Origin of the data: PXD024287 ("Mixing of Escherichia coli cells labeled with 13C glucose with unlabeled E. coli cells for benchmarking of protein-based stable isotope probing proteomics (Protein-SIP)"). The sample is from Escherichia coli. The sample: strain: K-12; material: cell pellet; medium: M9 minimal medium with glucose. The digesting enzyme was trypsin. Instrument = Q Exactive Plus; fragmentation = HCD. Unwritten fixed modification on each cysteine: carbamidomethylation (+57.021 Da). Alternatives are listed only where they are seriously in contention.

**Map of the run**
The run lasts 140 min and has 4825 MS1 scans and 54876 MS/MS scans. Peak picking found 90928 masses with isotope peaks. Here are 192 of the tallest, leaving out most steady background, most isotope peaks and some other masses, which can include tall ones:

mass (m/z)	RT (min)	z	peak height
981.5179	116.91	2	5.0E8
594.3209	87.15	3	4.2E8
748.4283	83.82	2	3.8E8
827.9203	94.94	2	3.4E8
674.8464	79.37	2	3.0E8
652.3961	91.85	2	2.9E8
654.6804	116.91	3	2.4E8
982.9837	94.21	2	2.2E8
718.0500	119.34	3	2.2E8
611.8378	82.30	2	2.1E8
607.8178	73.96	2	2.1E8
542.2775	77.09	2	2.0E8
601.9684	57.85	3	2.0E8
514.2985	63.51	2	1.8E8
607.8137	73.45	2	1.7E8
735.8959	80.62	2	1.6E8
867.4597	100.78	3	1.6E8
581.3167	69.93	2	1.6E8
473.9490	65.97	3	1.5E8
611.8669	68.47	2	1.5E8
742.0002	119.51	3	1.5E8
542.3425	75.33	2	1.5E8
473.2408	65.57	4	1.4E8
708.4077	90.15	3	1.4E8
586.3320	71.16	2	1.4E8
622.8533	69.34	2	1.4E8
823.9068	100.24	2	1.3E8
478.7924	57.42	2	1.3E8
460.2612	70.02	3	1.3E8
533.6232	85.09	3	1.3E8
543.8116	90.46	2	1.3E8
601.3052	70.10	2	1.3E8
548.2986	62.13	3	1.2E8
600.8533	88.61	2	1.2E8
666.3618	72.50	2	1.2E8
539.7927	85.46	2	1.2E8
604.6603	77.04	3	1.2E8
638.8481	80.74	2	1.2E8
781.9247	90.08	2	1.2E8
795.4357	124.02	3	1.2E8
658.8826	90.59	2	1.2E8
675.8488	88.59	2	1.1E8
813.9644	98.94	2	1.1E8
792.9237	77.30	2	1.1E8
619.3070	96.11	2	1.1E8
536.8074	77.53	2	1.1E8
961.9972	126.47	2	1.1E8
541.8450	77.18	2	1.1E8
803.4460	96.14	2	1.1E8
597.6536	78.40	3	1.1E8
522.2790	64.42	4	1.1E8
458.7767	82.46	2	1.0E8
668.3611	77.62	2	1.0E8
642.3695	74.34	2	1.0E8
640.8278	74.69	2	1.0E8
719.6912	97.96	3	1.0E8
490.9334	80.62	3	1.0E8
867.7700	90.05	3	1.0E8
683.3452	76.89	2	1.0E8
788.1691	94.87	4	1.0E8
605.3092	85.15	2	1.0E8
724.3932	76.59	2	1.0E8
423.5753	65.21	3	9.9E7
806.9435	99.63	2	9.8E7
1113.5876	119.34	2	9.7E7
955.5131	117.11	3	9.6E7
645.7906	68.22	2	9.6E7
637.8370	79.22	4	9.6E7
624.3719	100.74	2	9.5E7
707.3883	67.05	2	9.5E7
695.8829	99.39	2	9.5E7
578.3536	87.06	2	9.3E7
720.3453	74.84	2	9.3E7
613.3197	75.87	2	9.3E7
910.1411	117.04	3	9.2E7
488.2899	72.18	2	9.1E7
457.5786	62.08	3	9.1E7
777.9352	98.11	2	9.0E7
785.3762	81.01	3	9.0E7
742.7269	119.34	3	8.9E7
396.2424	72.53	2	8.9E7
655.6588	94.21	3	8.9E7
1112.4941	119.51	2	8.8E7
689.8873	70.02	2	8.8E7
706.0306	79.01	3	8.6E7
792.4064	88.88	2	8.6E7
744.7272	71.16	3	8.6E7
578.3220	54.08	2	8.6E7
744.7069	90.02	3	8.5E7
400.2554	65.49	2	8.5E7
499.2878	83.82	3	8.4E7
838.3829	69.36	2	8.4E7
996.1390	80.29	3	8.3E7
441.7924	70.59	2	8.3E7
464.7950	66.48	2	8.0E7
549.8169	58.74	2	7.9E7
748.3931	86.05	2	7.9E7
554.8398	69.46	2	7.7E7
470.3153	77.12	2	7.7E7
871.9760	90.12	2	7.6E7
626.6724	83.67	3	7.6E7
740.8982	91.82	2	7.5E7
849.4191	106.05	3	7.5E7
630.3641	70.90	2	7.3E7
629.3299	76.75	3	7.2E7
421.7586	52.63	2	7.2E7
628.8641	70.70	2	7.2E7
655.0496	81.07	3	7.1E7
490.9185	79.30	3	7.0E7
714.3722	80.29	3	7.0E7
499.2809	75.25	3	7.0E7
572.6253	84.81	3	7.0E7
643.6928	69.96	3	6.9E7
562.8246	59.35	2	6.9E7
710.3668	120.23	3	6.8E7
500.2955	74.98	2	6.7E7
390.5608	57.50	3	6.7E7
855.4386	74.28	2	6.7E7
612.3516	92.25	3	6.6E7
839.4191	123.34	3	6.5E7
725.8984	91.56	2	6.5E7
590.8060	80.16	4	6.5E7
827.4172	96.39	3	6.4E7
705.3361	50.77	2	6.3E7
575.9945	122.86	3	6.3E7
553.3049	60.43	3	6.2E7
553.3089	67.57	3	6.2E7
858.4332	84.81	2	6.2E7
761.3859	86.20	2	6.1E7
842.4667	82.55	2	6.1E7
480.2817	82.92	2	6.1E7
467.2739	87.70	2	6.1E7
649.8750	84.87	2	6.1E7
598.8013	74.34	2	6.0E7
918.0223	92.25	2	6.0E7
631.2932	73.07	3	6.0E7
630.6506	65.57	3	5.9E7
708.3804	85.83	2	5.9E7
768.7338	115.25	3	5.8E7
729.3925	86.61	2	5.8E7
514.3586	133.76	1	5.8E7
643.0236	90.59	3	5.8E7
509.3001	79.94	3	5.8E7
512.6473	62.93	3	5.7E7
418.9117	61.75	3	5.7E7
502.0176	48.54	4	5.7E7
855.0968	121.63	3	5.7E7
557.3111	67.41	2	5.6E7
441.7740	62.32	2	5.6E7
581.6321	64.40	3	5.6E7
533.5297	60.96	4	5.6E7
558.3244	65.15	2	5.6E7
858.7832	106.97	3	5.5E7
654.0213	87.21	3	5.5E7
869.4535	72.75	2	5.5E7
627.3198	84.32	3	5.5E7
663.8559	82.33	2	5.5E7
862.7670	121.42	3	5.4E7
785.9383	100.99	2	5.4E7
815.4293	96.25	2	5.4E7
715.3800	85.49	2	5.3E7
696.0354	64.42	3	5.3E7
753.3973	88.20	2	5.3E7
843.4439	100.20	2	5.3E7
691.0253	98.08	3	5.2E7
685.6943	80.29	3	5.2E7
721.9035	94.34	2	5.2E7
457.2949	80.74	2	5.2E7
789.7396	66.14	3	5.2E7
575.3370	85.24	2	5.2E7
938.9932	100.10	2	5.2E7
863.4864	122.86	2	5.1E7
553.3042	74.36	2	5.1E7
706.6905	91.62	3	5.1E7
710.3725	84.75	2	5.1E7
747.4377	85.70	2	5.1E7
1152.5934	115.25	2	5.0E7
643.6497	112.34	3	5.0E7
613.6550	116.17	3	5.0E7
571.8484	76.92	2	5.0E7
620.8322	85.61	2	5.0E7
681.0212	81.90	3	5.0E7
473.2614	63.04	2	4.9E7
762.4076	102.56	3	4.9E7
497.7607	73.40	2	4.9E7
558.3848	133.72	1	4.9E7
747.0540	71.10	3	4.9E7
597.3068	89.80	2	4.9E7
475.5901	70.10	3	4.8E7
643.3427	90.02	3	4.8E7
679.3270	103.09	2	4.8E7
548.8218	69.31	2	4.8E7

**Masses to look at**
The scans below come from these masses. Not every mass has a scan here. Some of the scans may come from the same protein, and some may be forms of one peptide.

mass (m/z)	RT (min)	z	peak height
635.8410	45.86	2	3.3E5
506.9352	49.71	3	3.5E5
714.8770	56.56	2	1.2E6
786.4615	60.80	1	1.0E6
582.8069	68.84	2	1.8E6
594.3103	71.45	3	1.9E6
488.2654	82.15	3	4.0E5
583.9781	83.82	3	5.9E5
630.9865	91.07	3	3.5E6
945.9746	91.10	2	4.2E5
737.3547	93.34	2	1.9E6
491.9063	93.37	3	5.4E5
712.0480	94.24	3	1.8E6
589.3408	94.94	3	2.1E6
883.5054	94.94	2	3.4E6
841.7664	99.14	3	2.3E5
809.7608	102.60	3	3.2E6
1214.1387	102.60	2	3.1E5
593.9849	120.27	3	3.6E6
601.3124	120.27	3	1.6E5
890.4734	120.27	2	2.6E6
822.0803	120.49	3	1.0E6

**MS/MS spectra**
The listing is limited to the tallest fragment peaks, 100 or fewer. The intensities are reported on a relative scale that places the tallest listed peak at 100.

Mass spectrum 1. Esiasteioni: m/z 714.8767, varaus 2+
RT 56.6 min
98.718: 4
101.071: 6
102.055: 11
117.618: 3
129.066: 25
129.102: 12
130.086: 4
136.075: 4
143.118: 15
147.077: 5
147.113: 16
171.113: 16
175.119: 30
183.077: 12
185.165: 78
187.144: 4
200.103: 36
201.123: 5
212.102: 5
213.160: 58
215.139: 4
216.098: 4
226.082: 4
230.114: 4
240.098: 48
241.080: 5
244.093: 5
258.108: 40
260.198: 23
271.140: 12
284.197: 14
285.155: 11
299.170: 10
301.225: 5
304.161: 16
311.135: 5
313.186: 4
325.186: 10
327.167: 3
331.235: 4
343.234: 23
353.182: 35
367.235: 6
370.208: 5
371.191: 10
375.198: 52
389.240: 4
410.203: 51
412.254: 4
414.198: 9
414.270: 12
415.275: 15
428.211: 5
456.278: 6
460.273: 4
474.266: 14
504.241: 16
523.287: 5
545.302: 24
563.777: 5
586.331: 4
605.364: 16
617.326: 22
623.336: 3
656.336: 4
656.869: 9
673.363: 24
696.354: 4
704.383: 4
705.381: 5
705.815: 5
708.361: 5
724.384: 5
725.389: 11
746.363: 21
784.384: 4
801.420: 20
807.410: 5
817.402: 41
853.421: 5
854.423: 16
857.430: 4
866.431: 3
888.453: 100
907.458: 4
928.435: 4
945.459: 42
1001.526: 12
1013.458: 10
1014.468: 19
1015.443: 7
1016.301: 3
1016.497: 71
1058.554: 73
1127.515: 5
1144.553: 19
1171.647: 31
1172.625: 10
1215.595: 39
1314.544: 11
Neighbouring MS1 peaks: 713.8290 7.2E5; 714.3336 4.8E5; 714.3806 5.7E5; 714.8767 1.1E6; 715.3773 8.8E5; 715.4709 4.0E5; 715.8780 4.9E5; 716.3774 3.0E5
Matched peaks: {"y1 +R": 175.119, "y2 +E": 304.161, "y3 +A": 375.198, "y4 +V": 474.266, "y5 +A": 545.302, "y6 +Q": 673.363, "y7 +Q": 801.420, "y8 +S": 888.453, "y9 +L": 1001.526, "y10 +G": 1058.554, "y11 +L": 1171.647, "y11 2+": 586.331, "b2 +EQ": 258.108, "b3 +L": 371.191, "b4 +G": 428.211, "y6-NH3": 656.336, "y7-NH3": 784.384, "b2-H2O": 240.098, "b2-NH3": 241.080, "b3-H2O": 353.182, "b4-H2O": 410.203, "b5-H2O": 523.287, "b8-H2O": 866.431, "a1": 102.055, "a2": 230.114, "int(QLG)": 299.170, "int(QAVA)": 370.208, "Imm-Q": 101.071}
Best candidate: EQLGLSQQAVAER
Reliability: 0.99
Other candidates: none
Likely also present: IVAQAQAEIEAER (2+), giving b2 213.160, b3 284.197, b4 412.254, y4 504.241, y5 617.326, y6 746.363, y7 817.402, y8 945.459, y9 1016.497, y10 1144.553, y11 1215.595

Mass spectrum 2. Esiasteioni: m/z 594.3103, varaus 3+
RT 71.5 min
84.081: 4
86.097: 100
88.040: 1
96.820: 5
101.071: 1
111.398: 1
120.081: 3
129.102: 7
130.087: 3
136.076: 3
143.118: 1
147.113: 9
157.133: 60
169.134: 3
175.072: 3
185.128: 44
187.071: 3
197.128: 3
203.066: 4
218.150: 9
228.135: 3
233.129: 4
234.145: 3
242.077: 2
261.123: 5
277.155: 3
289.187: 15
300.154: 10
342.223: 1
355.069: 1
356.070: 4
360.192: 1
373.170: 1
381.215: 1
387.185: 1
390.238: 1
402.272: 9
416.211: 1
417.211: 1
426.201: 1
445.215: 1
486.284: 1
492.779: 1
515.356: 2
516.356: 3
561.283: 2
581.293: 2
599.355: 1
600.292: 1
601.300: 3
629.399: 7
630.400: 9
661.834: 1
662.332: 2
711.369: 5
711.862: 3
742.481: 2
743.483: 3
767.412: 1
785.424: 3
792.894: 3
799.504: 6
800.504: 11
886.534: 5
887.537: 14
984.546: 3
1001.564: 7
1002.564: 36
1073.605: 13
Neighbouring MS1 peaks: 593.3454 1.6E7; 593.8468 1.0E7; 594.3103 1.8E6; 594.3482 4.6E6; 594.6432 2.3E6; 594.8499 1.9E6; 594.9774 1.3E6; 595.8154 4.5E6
Matched peaks: {"y1 +K": 147.113, "y2 +S": 234.145, "y3 +F": 381.215, "y5 +AE": 581.293, "y12 2+": 661.834, "y13 2+ +V": 711.369, "y14 2+ +Y": 792.894, "y15 3+ +P": 561.283, "b2 +VP": 197.128, "b3 +Y": 360.192, "y1-H2O": 129.102, "y1-NH3": 130.087, "a2": 169.134, "int(PYVG)": 417.211, "Imm-K-NH3": 84.081, "Imm-L/I": 86.097, "Imm-D": 88.040, "Imm-F": 120.081, "Imm-Y": 136.076, "y12 2+ 13C": 662.332}
Best candidate: VPYVGVDKDNLAEFSK
Reliability: 0.90
Other candidates: none
Likely also present: LADSGLNIIAAK (2+), giving b2 185.128, y2 218.150, y3 289.187, b3 300.154, b4 387.185, y4 402.272, y5 515.356, y6 629.399, y7 742.481, y8 799.504, y9 886.534, y10 1001.564

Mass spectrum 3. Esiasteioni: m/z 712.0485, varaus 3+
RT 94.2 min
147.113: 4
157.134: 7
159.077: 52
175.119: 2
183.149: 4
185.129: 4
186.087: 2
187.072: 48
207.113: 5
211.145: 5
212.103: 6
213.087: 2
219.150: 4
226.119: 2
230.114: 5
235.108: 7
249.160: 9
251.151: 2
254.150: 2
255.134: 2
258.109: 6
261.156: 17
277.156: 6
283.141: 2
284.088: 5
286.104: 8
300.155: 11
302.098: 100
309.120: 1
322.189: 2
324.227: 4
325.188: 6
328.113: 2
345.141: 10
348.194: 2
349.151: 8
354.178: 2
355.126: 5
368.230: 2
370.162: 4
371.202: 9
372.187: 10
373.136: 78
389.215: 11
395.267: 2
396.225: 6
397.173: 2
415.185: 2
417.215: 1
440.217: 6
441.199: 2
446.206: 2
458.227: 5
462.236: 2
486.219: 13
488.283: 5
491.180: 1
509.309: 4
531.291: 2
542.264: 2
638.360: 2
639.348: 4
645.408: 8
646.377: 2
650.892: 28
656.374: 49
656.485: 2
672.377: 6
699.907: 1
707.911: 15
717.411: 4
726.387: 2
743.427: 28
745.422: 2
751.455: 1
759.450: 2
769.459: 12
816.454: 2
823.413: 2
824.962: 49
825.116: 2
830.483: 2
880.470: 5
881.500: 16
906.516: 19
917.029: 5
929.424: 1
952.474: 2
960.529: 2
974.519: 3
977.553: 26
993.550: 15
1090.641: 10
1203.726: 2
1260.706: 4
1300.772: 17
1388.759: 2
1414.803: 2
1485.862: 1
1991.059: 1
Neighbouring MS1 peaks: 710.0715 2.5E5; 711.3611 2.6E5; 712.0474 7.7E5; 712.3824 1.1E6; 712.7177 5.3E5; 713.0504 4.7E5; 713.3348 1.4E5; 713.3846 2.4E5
Matched peaks: {"y1 +K": 147.113, "y2 +N": 261.156, "y3 +Q": 389.215, "y4 +V": 488.283, "y6 +PA": 656.374, "y7 +L": 769.459, "y8 +H": 906.516, "y9 +A": 977.553, "y10 +L": 1090.641, "y11 +L": 1203.726, "y12 +P": 1300.772, "y12 2+": 650.892, "y13 2+ +N": 707.911, "y14 +A": 1485.862, "y14 2+": 743.427, "y15 2+ +Y": 824.962, "y16 2+ +I": 881.500, "y17 2+ +A": 917.029, "b2 +DA": 187.072, "b3 +D": 302.098, "b4 +A": 373.136, "b5 +I": 486.219, "y3-H2O": 371.202, "y3-NH3": 372.187, "y6-NH3": 639.348, "y9-NH3": 960.529, "y15-NH3 2+": 816.454, "b3-H2O": 284.088, "b4-H2O": 355.126, "a2": 159.077, "a4": 345.141, "a5": 458.227, "int(AI-CO)": 157.134, "int(PL-CO)": 183.149, "int(AI)": 185.129, "int(AN)": 186.087, "int(YA-CO)": 207.113, "int(PL)": 211.145, "int(NP)": 212.103, "int(YA)": 235.108, "int(IY-CO)": 249.160, "int(HL)": 251.151, "int(ADA)": 258.109, "int(IY)": 277.156, "int(ANP)": 283.141, "int(DAI)": 300.155, "int(LAH)": 322.189, "int(PLL)": 324.227, "int(NPL)": 325.188, "int(AIY)": 348.194, "int(YAN)": 349.151, "int(PLLA)": 395.267, "int(ANPL)": 396.225, "int(YANP)": 446.206, "int(IYAN)": 462.236, "int(PLLAHL)": 645.408}
Best candidate: DADAIYANPLLAHLPAVQNK
Reliability: 0.99
Other candidates: none

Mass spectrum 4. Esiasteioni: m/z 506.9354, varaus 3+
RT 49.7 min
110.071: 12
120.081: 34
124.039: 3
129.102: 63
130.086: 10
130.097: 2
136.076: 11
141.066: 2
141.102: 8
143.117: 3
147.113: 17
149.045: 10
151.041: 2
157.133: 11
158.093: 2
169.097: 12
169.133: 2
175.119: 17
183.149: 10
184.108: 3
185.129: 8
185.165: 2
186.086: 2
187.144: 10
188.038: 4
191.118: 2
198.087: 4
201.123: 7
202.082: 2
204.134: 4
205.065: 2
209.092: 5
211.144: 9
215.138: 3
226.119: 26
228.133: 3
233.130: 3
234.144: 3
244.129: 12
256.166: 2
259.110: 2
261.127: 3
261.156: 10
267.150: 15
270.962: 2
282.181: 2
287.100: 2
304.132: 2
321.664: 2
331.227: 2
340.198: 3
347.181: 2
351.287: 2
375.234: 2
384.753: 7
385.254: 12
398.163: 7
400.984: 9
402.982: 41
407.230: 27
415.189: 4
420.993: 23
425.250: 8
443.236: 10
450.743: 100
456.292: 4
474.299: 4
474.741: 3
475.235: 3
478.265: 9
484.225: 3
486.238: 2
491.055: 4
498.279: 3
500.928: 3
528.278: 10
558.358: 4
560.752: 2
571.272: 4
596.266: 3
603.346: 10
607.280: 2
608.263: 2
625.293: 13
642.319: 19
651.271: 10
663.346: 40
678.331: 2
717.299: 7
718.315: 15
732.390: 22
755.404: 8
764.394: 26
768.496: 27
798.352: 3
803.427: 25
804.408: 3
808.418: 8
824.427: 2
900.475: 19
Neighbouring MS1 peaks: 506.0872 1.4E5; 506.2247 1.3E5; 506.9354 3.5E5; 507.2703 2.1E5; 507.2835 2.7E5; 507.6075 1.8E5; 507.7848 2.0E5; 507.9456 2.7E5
Matched peaks: {"y1 +K": 147.113, "y3 +PY": 407.230, "y4 +A": 478.265, "y6 +GQ": 663.346, "y7 +T": 764.394, "b2 +KD": 244.129, "b4 +GN": 415.189, "b5 +L": 528.278, "b6 +N": 642.319, "b6 2+": 321.664, "b7 +L": 755.404, "y1-H2O": 129.102, "y1-NH3": 130.086, "b2-H2O": 226.119, "b4-NH3": 398.163, "b6-NH3": 625.293, "b13-NH3 2+": 678.331, "precursor-H2O 3+": 500.928, "int(DGN)": 287.100, "Imm-Y": 136.076}
Best candidate: KDGNLNLTGQAPYK
Reliability: 0.99
Other candidates: none

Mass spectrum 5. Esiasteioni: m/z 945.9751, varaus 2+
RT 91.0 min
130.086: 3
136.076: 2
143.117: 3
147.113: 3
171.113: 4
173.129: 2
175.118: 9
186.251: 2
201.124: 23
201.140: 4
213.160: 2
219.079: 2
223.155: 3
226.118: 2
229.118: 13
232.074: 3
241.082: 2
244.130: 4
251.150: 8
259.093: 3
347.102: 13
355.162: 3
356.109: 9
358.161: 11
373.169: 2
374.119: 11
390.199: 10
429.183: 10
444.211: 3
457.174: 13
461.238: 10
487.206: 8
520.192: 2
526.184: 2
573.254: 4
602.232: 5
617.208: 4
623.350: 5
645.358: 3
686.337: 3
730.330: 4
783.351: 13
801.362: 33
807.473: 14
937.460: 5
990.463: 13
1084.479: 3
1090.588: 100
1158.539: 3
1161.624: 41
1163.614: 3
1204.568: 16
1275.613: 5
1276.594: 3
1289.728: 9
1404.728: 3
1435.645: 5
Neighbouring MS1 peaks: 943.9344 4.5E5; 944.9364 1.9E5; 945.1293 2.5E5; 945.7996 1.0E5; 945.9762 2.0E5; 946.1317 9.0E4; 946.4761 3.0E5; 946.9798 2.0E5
Matched peaks: {"y1 +R": 175.118, "y5": 623.350, "y7 +LA": 807.473, "y10 +PAD": 1090.588, "y11 +A": 1161.624, "y12 +K": 1289.728, "y12 2+": 645.358, "y13 +D": 1404.728, "b2 +DI": 229.118, "b3 +E": 358.161, "b4 +E": 487.206, "b5 +D": 602.232, "b6 +K": 730.330, "b7 +A": 801.362, "b10 +PAD": 1084.479, "b7-H2O": 783.351, "a2": 201.124, "precursor-NH3 2+": 937.460, "int(EE-H2O)": 241.082, "int(DK)": 244.130, "int(EE)": 259.093, "int(APAD)": 355.162, "int(EED-H2O)": 356.109, "int(EDK)": 373.169, "int(EED)": 374.119, "int(EDKA)": 444.211}
Best candidate: DIEEDKAPADLASTFLR
Reliability: 0.99
Other candidates: none

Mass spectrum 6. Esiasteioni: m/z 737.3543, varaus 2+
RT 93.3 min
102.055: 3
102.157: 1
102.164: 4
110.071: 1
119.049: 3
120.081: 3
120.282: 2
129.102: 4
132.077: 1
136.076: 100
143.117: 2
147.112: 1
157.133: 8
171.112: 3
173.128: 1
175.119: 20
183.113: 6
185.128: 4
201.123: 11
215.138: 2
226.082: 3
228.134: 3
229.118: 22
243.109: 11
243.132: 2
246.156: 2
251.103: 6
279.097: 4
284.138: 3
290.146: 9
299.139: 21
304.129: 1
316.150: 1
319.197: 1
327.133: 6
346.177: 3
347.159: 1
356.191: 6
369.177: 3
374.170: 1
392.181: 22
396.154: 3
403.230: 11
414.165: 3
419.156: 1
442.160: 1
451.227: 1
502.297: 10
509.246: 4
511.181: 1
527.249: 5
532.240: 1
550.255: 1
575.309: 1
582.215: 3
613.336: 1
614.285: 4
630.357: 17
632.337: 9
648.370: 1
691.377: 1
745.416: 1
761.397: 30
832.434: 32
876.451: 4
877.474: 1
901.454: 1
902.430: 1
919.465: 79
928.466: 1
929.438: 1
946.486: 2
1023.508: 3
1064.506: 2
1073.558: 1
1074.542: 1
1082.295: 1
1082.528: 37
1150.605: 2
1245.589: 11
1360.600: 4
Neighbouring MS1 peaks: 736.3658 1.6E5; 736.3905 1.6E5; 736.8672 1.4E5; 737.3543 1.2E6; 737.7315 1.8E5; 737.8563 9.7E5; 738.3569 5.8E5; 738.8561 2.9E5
Matched peaks: {"y1 +R": 175.119, "y2 +D": 290.146, "y3 +L": 403.230, "y4 +V": 502.297, "y5 +Q": 630.357, "y6 +M": 761.397, "y7 +A": 832.434, "y8 +S": 919.465, "y9 +Y": 1082.528, "y10 +Y": 1245.589, "b2 +LD": 229.118, "b3 +Y": 392.181, "y5-NH3": 613.336, "y8-H2O": 901.454, "y8-H2O 2+": 451.227, "b3-H2O": 374.170, "a2": 201.123, "int(QV)": 228.134, "int(YS)": 251.103, "int(DY)": 279.097, "int(YY-CO)": 299.139, "int(YY)": 327.133, "int(YYS-H2O)": 396.154, "int(YYS)": 414.165, "int(DYY)": 442.160, "Imm-Y": 136.076}
Best candidate: LDYYSAMQVLDR
Reliability: 0.99
Other candidates: none

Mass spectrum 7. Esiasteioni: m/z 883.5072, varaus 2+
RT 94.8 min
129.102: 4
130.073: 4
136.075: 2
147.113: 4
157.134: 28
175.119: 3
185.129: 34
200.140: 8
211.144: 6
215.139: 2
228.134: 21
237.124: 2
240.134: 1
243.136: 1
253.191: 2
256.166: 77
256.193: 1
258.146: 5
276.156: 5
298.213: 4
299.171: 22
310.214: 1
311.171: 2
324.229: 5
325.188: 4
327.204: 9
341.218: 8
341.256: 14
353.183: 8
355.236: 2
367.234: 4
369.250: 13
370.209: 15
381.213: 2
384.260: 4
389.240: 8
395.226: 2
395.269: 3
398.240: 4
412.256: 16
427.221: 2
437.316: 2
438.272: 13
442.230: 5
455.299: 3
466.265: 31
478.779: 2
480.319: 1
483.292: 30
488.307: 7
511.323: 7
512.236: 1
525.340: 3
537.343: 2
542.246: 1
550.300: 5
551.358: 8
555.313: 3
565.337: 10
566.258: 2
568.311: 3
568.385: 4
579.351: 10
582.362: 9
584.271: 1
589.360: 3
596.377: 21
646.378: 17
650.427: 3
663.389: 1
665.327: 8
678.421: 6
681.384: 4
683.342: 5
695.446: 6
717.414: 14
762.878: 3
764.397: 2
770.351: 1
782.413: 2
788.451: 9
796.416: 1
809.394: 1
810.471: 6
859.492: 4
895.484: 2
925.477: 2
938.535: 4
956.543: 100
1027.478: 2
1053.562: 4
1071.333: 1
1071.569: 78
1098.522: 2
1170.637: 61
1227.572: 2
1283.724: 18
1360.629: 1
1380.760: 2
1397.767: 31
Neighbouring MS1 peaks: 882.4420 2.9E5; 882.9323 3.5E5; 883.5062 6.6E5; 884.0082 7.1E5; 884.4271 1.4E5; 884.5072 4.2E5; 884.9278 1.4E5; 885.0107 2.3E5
Matched peaks: {"y1 +K": 147.113, "y2 +E": 276.156, "y3 +I": 389.240, "y4 +V": 488.307, "y5 +T": 589.360, "y6 +G": 646.378, "y7 +A": 717.414, "y8 +A": 788.451, "y9 +A": 859.492, "y10 +P": 956.543, "y10 2+": 478.779, "y11 +D": 1071.569, "y12 +V": 1170.637, "y13 +L": 1283.724, "y14 +N": 1397.767, "b2 +AL": 185.129, "b3 +A": 256.166, "b4 +I": 369.250, "b5 +N": 483.292, "b6 +L": 596.377, "b7 +V": 695.446, "b8 +D": 810.471, "y1-H2O": 129.102, "y2-H2O": 258.146, "y10-H2O": 938.535, "y11-H2O": 1053.562, "b5-NH3": 466.265, "b6-NH3": 579.351, "b7-NH3": 678.421, "a2": 157.134, "a4": 341.256, "a5": 455.299, "a6": 568.385, "int(IN-CO)": 200.140, "int(IE-CO)": 215.139, "int(IN)": 228.134, "int(PAA)": 240.134, "int(IE)": 243.136, "int(LAI)": 298.213, "int(AIN)": 299.171, "int(PAAA)": 311.171, "int(NLV)": 327.204, "int(INL)": 341.218, "int(LAIN)": 412.256, "int(NLVD)": 442.230}
Best candidate: ALAINLVDPAAAGTVIEK
Reliability: 0.99
Other candidates: none

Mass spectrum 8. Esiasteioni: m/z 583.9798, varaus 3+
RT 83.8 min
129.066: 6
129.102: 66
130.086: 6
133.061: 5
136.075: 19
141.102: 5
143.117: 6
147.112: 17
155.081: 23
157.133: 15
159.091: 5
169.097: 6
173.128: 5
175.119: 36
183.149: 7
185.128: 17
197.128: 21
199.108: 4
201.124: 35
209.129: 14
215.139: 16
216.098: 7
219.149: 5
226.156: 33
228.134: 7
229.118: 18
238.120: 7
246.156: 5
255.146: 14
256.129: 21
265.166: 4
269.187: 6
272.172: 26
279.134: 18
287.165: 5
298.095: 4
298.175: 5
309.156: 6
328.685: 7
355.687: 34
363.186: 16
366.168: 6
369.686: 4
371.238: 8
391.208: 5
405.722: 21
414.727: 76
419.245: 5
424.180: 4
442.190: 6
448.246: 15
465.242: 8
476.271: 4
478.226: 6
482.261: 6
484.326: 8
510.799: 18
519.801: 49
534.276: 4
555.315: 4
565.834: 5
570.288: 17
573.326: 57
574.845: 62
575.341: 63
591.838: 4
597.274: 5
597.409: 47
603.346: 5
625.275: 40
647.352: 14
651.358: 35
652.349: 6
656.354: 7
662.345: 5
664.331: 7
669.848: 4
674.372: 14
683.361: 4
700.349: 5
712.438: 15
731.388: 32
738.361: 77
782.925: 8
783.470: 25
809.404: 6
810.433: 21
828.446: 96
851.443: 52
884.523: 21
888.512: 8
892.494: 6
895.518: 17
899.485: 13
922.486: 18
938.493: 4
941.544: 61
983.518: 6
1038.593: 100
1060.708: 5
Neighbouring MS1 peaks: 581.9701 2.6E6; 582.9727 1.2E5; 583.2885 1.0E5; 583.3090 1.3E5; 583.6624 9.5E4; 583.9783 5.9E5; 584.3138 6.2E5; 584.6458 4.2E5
Matched peaks: {"y1 +K": 147.112, "y3 +SE": 363.186, "y4 +L": 476.271, "y5 +P": 573.326, "y5 2+": 287.165, "y6 +T": 674.372, "y7 +G": 731.388, "y8 +P": 828.446, "y8 2+": 414.727, "y9 +A": 899.485, "b2 +DI": 229.118, "b4 +VH": 465.242, "b5 +C": 625.275, "b6 +L": 738.361, "b6 2+": 369.686, "b7 +I": 851.443, "b8 +A": 922.486, "y1-H2O": 129.102, "y1-NH3": 130.086, "y5-H2O": 555.315, "y6-H2O": 656.354, "y6-H2O 2+": 328.685, "y8-H2O": 810.433, "y8-H2O 2+": 405.722, "a2": 201.124, "int(PGT-H2O)": 238.120, "int(PGT)": 256.129, "int(PLS)": 298.175}
Best candidate: DIVHCLIAPGTPLSEK
Reliability: 0.99
Other candidates: none

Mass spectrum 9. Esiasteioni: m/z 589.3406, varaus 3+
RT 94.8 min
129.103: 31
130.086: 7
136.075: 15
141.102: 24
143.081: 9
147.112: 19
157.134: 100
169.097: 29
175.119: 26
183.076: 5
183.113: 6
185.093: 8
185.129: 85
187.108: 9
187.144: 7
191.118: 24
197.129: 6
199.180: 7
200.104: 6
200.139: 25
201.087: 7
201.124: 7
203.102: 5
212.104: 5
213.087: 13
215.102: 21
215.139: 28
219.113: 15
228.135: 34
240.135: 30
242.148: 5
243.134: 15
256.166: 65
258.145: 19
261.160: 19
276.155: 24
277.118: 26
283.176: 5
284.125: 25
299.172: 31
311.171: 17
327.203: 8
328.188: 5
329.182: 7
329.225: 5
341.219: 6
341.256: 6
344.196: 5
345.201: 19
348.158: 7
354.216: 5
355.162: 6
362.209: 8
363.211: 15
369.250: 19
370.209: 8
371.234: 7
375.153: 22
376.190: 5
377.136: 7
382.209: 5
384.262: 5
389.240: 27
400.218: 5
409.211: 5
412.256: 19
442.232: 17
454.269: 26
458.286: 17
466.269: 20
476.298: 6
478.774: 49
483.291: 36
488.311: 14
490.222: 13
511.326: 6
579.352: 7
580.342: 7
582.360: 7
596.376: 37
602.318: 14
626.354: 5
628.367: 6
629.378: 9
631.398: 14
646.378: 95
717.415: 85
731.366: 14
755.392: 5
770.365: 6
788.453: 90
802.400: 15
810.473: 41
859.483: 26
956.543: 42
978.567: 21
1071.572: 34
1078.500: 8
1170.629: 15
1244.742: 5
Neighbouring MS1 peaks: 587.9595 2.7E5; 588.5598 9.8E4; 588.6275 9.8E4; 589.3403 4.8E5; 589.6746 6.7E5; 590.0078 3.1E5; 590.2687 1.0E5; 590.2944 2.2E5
The same neutral mass as scan 7, in a different charge state and at about the same time. Shared peaks include that scan's y6, y7, y8, y9, y10, y10 2+, y11 and y12.
Matched peaks: {"y1 +K": 147.112, "y2 +E": 276.155, "y3 +I": 389.240, "y4 +V": 488.311, "y6 +GT": 646.378, "y7 +A": 717.415, "y8 +A": 788.453, "y9 +A": 859.483, "y10 +P": 956.543, "y10 2+": 478.774, "y11 +D": 1071.572, "y12 +V": 1170.629, "b2 +AL": 185.129, "b3 +A": 256.166, "b4 +I": 369.250, "b5 +N": 483.291, "b6 +L": 596.376, "b8 +VD": 810.473, "b10 +PA": 978.567, "y1-H2O": 129.103, "y1-NH3": 130.086, "y2-H2O": 258.145, "y6-H2O": 628.367, "b5-NH3": 466.269, "b6-NH3": 579.352, "a2": 157.134, "a4": 341.256, "int(PA-CO)": 141.102, "int(AA)": 143.081, "int(PA)": 169.097, "int(TV-H2O)": 183.113, "int(DP-CO)": 185.093, "int(VD-CO)": 187.108, "int(AAG)": 200.104, "int(IN-CO)": 200.139, "int(TV)": 201.124, "int(DP)": 213.087, "int(VD)": 215.102, "int(IE-CO)": 215.139, "int(IN)": 228.135, "int(PAA)": 240.135, "int(IE)": 243.134, "int(DPA)": 284.125, "int(AIN)": 299.172, "int(PAAA)": 311.171, "int(NLV)": 327.203, "int(LVD)": 328.188, "int(AGTV)": 329.182, "int(INL)": 341.219, "int(DPAA)": 355.162, "int(LAIN)": 412.256, "int(NLVD)": 442.232}
Best candidate: ALAINLVDPAAAGTVIEK
Reliability: 0.99
Other candidates: none

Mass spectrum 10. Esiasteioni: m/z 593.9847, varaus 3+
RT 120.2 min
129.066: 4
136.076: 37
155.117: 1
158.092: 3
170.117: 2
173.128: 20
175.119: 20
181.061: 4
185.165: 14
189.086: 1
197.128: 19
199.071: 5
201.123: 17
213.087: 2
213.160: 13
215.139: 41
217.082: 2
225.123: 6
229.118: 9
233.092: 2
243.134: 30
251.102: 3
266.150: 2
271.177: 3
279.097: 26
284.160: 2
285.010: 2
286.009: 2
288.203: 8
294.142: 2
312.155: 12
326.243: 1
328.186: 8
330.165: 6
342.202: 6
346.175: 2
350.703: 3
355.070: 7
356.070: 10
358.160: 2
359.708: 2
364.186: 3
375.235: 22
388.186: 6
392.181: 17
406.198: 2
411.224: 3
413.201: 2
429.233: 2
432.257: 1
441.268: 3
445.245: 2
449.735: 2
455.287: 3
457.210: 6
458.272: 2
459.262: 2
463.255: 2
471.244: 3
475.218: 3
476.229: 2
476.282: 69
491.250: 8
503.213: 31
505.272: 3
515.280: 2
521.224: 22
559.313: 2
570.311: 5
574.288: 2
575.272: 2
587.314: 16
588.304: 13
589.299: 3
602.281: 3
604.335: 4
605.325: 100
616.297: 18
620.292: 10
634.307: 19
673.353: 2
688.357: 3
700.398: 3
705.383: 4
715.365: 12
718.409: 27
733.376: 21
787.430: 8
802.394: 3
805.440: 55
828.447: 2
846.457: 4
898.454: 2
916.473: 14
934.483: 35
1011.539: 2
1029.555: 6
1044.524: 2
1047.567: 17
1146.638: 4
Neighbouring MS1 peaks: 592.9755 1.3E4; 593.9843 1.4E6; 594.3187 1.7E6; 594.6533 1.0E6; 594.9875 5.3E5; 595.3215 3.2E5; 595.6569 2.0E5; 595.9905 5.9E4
Matched peaks: {"y1 +R": 175.119, "y2 +L": 288.203, "y3 +S": 375.235, "y4 +T": 476.282, "y5 +E": 605.325, "y6 +L": 718.409, "y6 2+": 359.708, "y7 +S": 805.440, "y8 +E": 934.483, "y9 +L": 1047.567, "y10 +V": 1146.638, "b2 +EI": 243.134, "b3 +Y": 406.198, "b4 +D": 521.224, "b5 +I": 634.307, "b6 +V": 733.376, "b7 +L": 846.457, "y1-NH3": 158.092, "y2-NH3": 271.177, "y4-H2O": 458.272, "y5-H2O": 587.314, "y6-H2O": 700.398, "y6-H2O 2+": 350.703, "y7-H2O": 787.430, "y8-H2O": 916.473, "y9-H2O": 1029.555, "y9-H2O 2+": 515.280, "b2-H2O": 225.123, "b3-H2O": 388.186, "b4-H2O": 503.213, "b5-H2O": 616.297, "b6-H2O": 715.365, "b7-H2O": 828.447, "b9-H2O": 1044.524, "a2": 215.139, "a6": 705.383, "precursor-NH3 3+": 588.304, "int(SL-CO)": 173.128, "int(IV-CO)": 185.165, "int(TS)": 189.086, "int(ES-H2O)": 199.071, "int(SL)": 201.123, "int(IV)": 213.160, "int(ES)": 217.082, "int(DI)": 229.118, "int(YD-CO)": 251.102, "int(YD)": 279.097, "int(LES-H2O)": 312.155, "int(IVL)": 326.243, "int(DIV)": 328.186, "int(LES)": 330.165, "int(VLE)": 342.202, "int(IYD)": 392.181, "int(VLES)": 429.233, "int(DIVL)": 441.268, "int(IVLE)": 455.287, "int(YDIV)": 491.250, "Imm-Y": 136.076}
Best candidate: EIYDIVLESLETSLR
Reliability: 0.99
Other candidates: none

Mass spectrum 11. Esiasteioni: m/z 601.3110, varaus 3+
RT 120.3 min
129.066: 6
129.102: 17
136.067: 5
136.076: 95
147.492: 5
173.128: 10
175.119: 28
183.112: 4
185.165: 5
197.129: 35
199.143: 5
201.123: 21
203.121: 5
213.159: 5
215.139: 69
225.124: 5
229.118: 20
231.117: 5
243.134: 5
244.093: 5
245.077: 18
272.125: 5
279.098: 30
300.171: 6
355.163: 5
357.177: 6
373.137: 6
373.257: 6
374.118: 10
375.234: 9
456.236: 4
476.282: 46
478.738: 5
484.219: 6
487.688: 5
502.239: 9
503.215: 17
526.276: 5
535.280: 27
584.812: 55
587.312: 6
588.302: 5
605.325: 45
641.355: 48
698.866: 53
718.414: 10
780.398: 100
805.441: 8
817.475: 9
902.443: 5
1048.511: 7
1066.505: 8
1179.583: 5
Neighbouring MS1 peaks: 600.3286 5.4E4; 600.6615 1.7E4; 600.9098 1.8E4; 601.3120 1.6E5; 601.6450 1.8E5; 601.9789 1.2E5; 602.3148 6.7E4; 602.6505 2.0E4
Against scan 10, the neutral mass is about 21.98 Da heavier. The peaks in common include scan 10's b2, y1, y3, y4, y5, y6 and y7.
Matched peaks: {"y1 +R": 175.119, "y3 +SL": 375.234, "y4 +T": 476.282, "y5 +E": 605.325, "y6 +L": 718.414, "y7 +S": 805.441, "y8 2+ +E[Cation:Na]": 478.738, "y9 2+ +L": 535.280, "y10 2+ +V": 584.812, "y11 2+ +I": 641.355, "y12 2+ +D": 698.866, "y13 2+ +Y": 780.398, "b2 +EI": 243.134, "y5-H2O": 587.312, "y5-NH3": 588.302, "y9-H2O 2+": 526.276, "b2-H2O": 225.124, "b4-H2O": 503.215, "b9-H2O": 1066.505, "b10-H2O": 1179.583, "a2": 215.139, "int(SL-CO)": 173.128, "int(SL-H2O)": 183.112, "int(IV-CO)": 185.165, "int(SL)": 201.123, "int(IV)": 213.159, "int(DI)": 229.118, "int(YD)": 279.098, "Imm-Y": 136.076}
Best candidate: EIYDIVLESLETSLR, carrying a sodium ion in place of a proton (+21.982 Da) at an undetermined site
Reliability: 0.90
Other candidates: none

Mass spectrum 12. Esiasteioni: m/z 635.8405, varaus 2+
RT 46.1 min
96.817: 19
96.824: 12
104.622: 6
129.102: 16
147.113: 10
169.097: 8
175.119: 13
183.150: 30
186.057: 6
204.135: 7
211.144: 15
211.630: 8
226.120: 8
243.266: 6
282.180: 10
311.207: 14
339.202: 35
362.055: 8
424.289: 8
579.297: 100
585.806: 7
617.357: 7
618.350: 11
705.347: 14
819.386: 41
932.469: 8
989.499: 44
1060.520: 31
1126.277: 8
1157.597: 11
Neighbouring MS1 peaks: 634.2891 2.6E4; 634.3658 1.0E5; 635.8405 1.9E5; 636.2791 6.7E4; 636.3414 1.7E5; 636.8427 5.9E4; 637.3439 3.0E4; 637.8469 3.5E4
Matched peaks: {"y1 +K": 147.113, "y2 +G": 204.135, "y7": 705.347, "y8 +N": 819.386, "y9 +L": 932.469, "y10 +G": 989.499, "y11 +A": 1060.520, "y12 +P": 1157.597, "y12 2+": 579.297, "b2 +LP": 211.144, "b3 +A": 282.180, "b4 +G": 339.202, "y1-H2O": 129.102, "a2": 183.150, "a4": 311.207, "int(PA)": 169.097, "int(PAG)": 226.120}
Best candidate: LPAGLNASQSQGK
Reliability: 0.99
Other candidates: none

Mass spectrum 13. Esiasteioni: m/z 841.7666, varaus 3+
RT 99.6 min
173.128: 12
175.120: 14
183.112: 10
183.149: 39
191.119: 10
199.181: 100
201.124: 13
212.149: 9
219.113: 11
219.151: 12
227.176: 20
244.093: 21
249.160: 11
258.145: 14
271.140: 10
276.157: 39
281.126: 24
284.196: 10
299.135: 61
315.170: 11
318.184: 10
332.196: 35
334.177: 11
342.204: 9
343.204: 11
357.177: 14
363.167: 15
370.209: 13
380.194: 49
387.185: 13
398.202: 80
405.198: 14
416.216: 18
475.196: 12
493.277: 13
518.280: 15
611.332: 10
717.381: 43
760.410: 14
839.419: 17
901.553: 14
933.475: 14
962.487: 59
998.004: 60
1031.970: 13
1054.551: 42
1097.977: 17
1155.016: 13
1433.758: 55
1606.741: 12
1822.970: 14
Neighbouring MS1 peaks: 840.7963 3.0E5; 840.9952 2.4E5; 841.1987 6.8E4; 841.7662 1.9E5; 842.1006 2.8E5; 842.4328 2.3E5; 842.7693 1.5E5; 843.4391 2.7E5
Matched peaks: {"y2 +EK": 276.157, "y3 +E": 405.198, "y4 +I": 518.280, "y6 +EL": 760.410, "y12": 1433.758, "y12 2+": 717.381, "y14 2+ +ED": 839.419, "y16 2+ +FV": 962.487, "y17 2+ +A": 998.004, "y18 2+ +I": 1054.551, "b5": 416.216, "y2-H2O": 258.145, "y3-H2O": 387.185, "b4-H2O": 299.135, "b5-H2O": 398.202, "int(TV-CO)": 173.128, "int(TV-H2O)": 183.112, "int(AF-CO)": 191.119, "int(LI-CO)": 199.181, "int(TV)": 201.124, "int(AF)": 219.113, "int(LI)": 227.176, "int(VIA)": 284.196, "int(AFV)": 318.184, "int(IAF)": 332.196}
Best candidate: GGTTVIAFVEDPDGYKIELIEEK
Reliability: 0.90
Other candidates: none

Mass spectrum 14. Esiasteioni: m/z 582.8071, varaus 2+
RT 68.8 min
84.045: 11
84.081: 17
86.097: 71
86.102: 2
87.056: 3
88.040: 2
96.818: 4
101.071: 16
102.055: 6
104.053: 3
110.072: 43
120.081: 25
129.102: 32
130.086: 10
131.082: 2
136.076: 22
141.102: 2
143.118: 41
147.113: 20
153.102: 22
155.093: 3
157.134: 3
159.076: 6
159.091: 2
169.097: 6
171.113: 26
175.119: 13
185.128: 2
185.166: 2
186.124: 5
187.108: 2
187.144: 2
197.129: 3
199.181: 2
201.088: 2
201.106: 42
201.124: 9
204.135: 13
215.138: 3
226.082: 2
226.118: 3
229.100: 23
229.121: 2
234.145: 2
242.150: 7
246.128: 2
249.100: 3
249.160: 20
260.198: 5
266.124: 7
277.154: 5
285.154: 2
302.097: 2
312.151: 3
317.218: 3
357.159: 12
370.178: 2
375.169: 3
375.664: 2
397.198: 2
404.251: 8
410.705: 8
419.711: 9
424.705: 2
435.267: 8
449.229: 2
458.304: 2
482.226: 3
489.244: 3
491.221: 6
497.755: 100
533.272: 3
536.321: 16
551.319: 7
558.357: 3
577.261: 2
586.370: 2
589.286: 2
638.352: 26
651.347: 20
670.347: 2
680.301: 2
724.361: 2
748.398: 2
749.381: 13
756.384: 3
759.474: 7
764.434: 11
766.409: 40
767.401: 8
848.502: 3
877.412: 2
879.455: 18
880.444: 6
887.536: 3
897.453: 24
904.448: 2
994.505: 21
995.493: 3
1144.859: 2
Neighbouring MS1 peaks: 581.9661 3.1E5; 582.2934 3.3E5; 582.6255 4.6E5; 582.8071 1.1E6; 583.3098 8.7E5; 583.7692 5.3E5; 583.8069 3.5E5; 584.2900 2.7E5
Matched peaks: {"y1 +K": 147.113, "y2 +G": 204.135, "y3 +L": 317.218, "y4 +S": 404.251, "y5 +F": 551.319, "y6 +S": 638.352, "y7 +Q": 766.409, "y8 +M": 897.453, "y8 2+": 449.229, "y9 +P": 994.505, "y9 2+": 497.755, "y10 2+ +A": 533.272, "b2 +VA": 171.113, "y1-H2O": 129.102, "y1-NH3": 130.086, "y2-H2O": 186.124, "y2-NH3": 187.108, "y7-H2O": 748.398, "y7-NH3": 749.381, "y9-NH3 2+": 489.244, "b2-H2O": 153.102, "a2": 143.118, "int(AP-CO)": 141.102, "int(AP)": 169.097, "int(PM-CO)": 201.106, "int(SL)": 201.124, "int(PM)": 229.100, "int(PMQ)": 357.159, "Imm-Q-NH3": 84.045, "Imm-K-NH3": 84.081, "Imm-L/I": 86.097, "Imm-Q": 101.071, "Imm-M": 104.053, "Imm-F": 120.081}
Best candidate: VAPMQSFSLGK
Reliability: 0.99
Other candidates: none

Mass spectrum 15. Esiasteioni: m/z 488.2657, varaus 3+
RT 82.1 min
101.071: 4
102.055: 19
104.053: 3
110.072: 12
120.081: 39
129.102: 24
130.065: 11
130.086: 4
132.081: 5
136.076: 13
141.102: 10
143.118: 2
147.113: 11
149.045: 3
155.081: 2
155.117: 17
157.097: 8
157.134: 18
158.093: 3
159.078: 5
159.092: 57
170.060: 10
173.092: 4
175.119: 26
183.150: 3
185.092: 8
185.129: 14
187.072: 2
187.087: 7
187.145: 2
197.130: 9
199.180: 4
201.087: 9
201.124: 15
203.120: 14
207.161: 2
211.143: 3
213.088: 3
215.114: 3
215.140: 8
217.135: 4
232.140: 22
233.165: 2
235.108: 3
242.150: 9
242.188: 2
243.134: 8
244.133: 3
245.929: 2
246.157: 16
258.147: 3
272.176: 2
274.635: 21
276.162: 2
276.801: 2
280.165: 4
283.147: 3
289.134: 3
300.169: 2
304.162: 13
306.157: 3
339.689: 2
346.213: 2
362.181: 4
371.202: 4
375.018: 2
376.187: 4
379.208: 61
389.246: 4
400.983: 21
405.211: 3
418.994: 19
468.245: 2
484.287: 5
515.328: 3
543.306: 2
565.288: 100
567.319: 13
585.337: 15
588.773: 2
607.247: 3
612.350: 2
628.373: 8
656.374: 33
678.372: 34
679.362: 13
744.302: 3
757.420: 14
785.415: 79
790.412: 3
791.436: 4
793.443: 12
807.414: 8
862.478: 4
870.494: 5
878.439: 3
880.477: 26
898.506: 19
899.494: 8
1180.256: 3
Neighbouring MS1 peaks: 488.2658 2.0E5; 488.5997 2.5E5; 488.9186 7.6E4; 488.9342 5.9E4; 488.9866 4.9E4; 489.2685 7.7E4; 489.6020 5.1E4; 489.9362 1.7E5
Matched peaks: {"y1 +R": 175.119, "y2 +G": 232.140, "y3 +F": 379.208, "y4 +W": 565.288, "y4 2+": 283.147, "y5 +I": 678.372, "y5 2+": 339.689, "y6 +E": 807.414, "b3 +VRD": 371.202, "b4 +L": 484.287, "b5 +T": 585.337, "b6 +A": 656.374, "b7 +E": 785.415, "b8 +I": 898.506, "y1-NH3": 158.093, "y2-NH3": 215.114, "y3-NH3": 362.181, "y4-NH3 2+": 274.635, "b2-NH3 2+": 120.081, "b5-H2O": 567.319, "a6": 628.373, "a7": 757.420, "int(TA-H2O)": 155.081, "int(TA)": 173.092, "int(LT-CO)": 187.145, "int(LT-H2O)": 197.130, "int(AE)": 201.087, "int(LT)": 215.140, "int(EI)": 243.134, "int(IW-CO)": 272.176, "int(IW)": 300.169, "Imm-E": 102.055, "Imm-W": 159.092}
Best candidate: VRDLTAEIWFGR
Reliability: 0.99
Other candidates: none

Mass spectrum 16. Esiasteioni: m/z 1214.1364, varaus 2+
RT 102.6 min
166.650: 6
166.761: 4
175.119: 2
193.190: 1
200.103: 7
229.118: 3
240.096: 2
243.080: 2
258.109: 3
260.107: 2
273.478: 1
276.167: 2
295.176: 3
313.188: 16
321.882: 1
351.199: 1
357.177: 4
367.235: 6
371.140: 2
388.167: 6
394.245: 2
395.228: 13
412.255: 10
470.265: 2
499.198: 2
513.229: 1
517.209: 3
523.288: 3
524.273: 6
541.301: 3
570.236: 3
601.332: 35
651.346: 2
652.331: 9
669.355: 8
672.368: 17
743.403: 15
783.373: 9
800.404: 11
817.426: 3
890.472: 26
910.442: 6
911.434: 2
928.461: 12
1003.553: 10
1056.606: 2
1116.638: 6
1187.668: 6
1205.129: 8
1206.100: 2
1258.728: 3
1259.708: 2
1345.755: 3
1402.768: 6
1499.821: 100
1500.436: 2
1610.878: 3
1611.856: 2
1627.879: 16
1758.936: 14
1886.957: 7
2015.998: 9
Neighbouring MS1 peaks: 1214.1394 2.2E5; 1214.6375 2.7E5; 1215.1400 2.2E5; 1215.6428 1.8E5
Matched peaks: {"y1 +R": 175.119, "y2 +T": 276.167, "y5 +PEV": 601.332, "y6 +A": 672.368, "y7 +A": 743.403, "y8 +F": 890.472, "y9 +I": 1003.553, "y10 +L": 1116.638, "y11 +A": 1187.668, "y12 +A": 1258.728, "y13 +S": 1345.755, "y14 +G": 1402.768, "y15 +P": 1499.821, "y16 +Q": 1627.879, "y17 +M": 1758.936, "y18 +Q": 1886.957, "y19 +E": 2015.998, "b2 +QA": 200.103, "b3 +L": 313.188, "b4 +V": 412.255, "b5 +E": 541.301, "b6 +Q": 669.355, "b7 +M": 800.404, "b8 +Q": 928.461, "y16-NH3": 1610.878, "b3-H2O": 295.176, "b4-H2O": 394.245, "b4-NH3": 395.228, "b5-H2O": 523.288, "b5-NH3": 524.273, "b6-H2O": 651.346, "b6-NH3": 652.331, "b7-NH3": 783.373, "b8-H2O": 910.442, "b8-NH3": 911.434, "precursor-H2O 2+": 1205.129, "int(VE)": 229.118, "int(EQ-H2O)": 240.096, "int(EQ)": 258.109, "int(QM)": 260.107, "int(VEQ)": 357.177, "int(QMQ)": 388.167, "int(EQMQ)": 517.209}
Best candidate: QALVEQMQPGSAALIFAAPEVTR
Reliability: 0.99
Other candidates: none

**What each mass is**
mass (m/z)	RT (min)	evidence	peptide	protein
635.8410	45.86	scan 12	LPAGLNASQSQGK	fepB
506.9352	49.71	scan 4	KDGNLNLTGQAPYK	rodZ
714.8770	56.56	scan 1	EQLGLSQQAVAER	rodZ
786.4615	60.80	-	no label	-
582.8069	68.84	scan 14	VAPMQSFSLGK	rodZ
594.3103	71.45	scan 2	VPYVGVDKDNLAEFSK	mglB
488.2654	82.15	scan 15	VRDLTAEIWFGR	pepP
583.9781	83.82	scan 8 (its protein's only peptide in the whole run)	DIVHCLIAPGTPLSEK	ydfH (rests on one peptide)
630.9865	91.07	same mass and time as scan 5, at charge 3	DIEEDKAPADLASTFLR	rodZ
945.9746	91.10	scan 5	DIEEDKAPADLASTFLR	rodZ
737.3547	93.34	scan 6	LDYYSAMQVLDR	fepB
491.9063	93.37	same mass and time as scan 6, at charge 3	LDYYSAMQVLDR	fepB
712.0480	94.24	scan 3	DADAIYANPLLAHLPAVQNK	fepB
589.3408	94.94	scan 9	ALAINLVDPAAAGTVIEK	mglB
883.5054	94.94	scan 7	ALAINLVDPAAAGTVIEK	mglB
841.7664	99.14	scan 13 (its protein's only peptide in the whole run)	GGTTVIAFVEDPDGYKIELIEEK	gloA (rests on one peptide)
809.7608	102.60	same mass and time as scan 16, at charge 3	QALVEQMQPGSAALIFAAPEVTR	pepP
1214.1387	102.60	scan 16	QALVEQMQPGSAALIFAAPEVTR	pepP
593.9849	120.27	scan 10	EIYDIVLESLETSLR	pepP
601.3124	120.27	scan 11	EIYDIVLESLETSLR, carrying a sodium ion in place of a proton (+21.982 Da) at an undetermined site	pepP
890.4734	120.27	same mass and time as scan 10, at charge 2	EIYDIVLESLETSLR	pepP
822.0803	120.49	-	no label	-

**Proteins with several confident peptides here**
- Scans 1, 4, 5 and 14: 4 peptides of Cytoskeleton protein RodZ (rodZ, Q7ABM8). These scans cover residues 24-36, 46-62, 94-104 and 282-295 of its 337 residues.
- Scans 2, 7 and 9: 2 peptides of D-galactose/methyl-galactoside binding periplasmic protein MglB (mglB, P0AEE5). These scans cover residues 85-102 and 316-331 of its 332 residues.
- Scans 3, 6 and 12: 3 peptides of Ferric enterobactin-binding periplasmic protein FepB (fepB, P0AEL6). These scans cover residues 229-241, 271-290 and 302-313 of its 318 residues.
- Scans 10, 11, 15 and 16: 3 peptides of Xaa-Pro aminopeptidase (pepP, P15034). These scans cover residues 14-36, 81-92 and 289-303 of its 441 residues.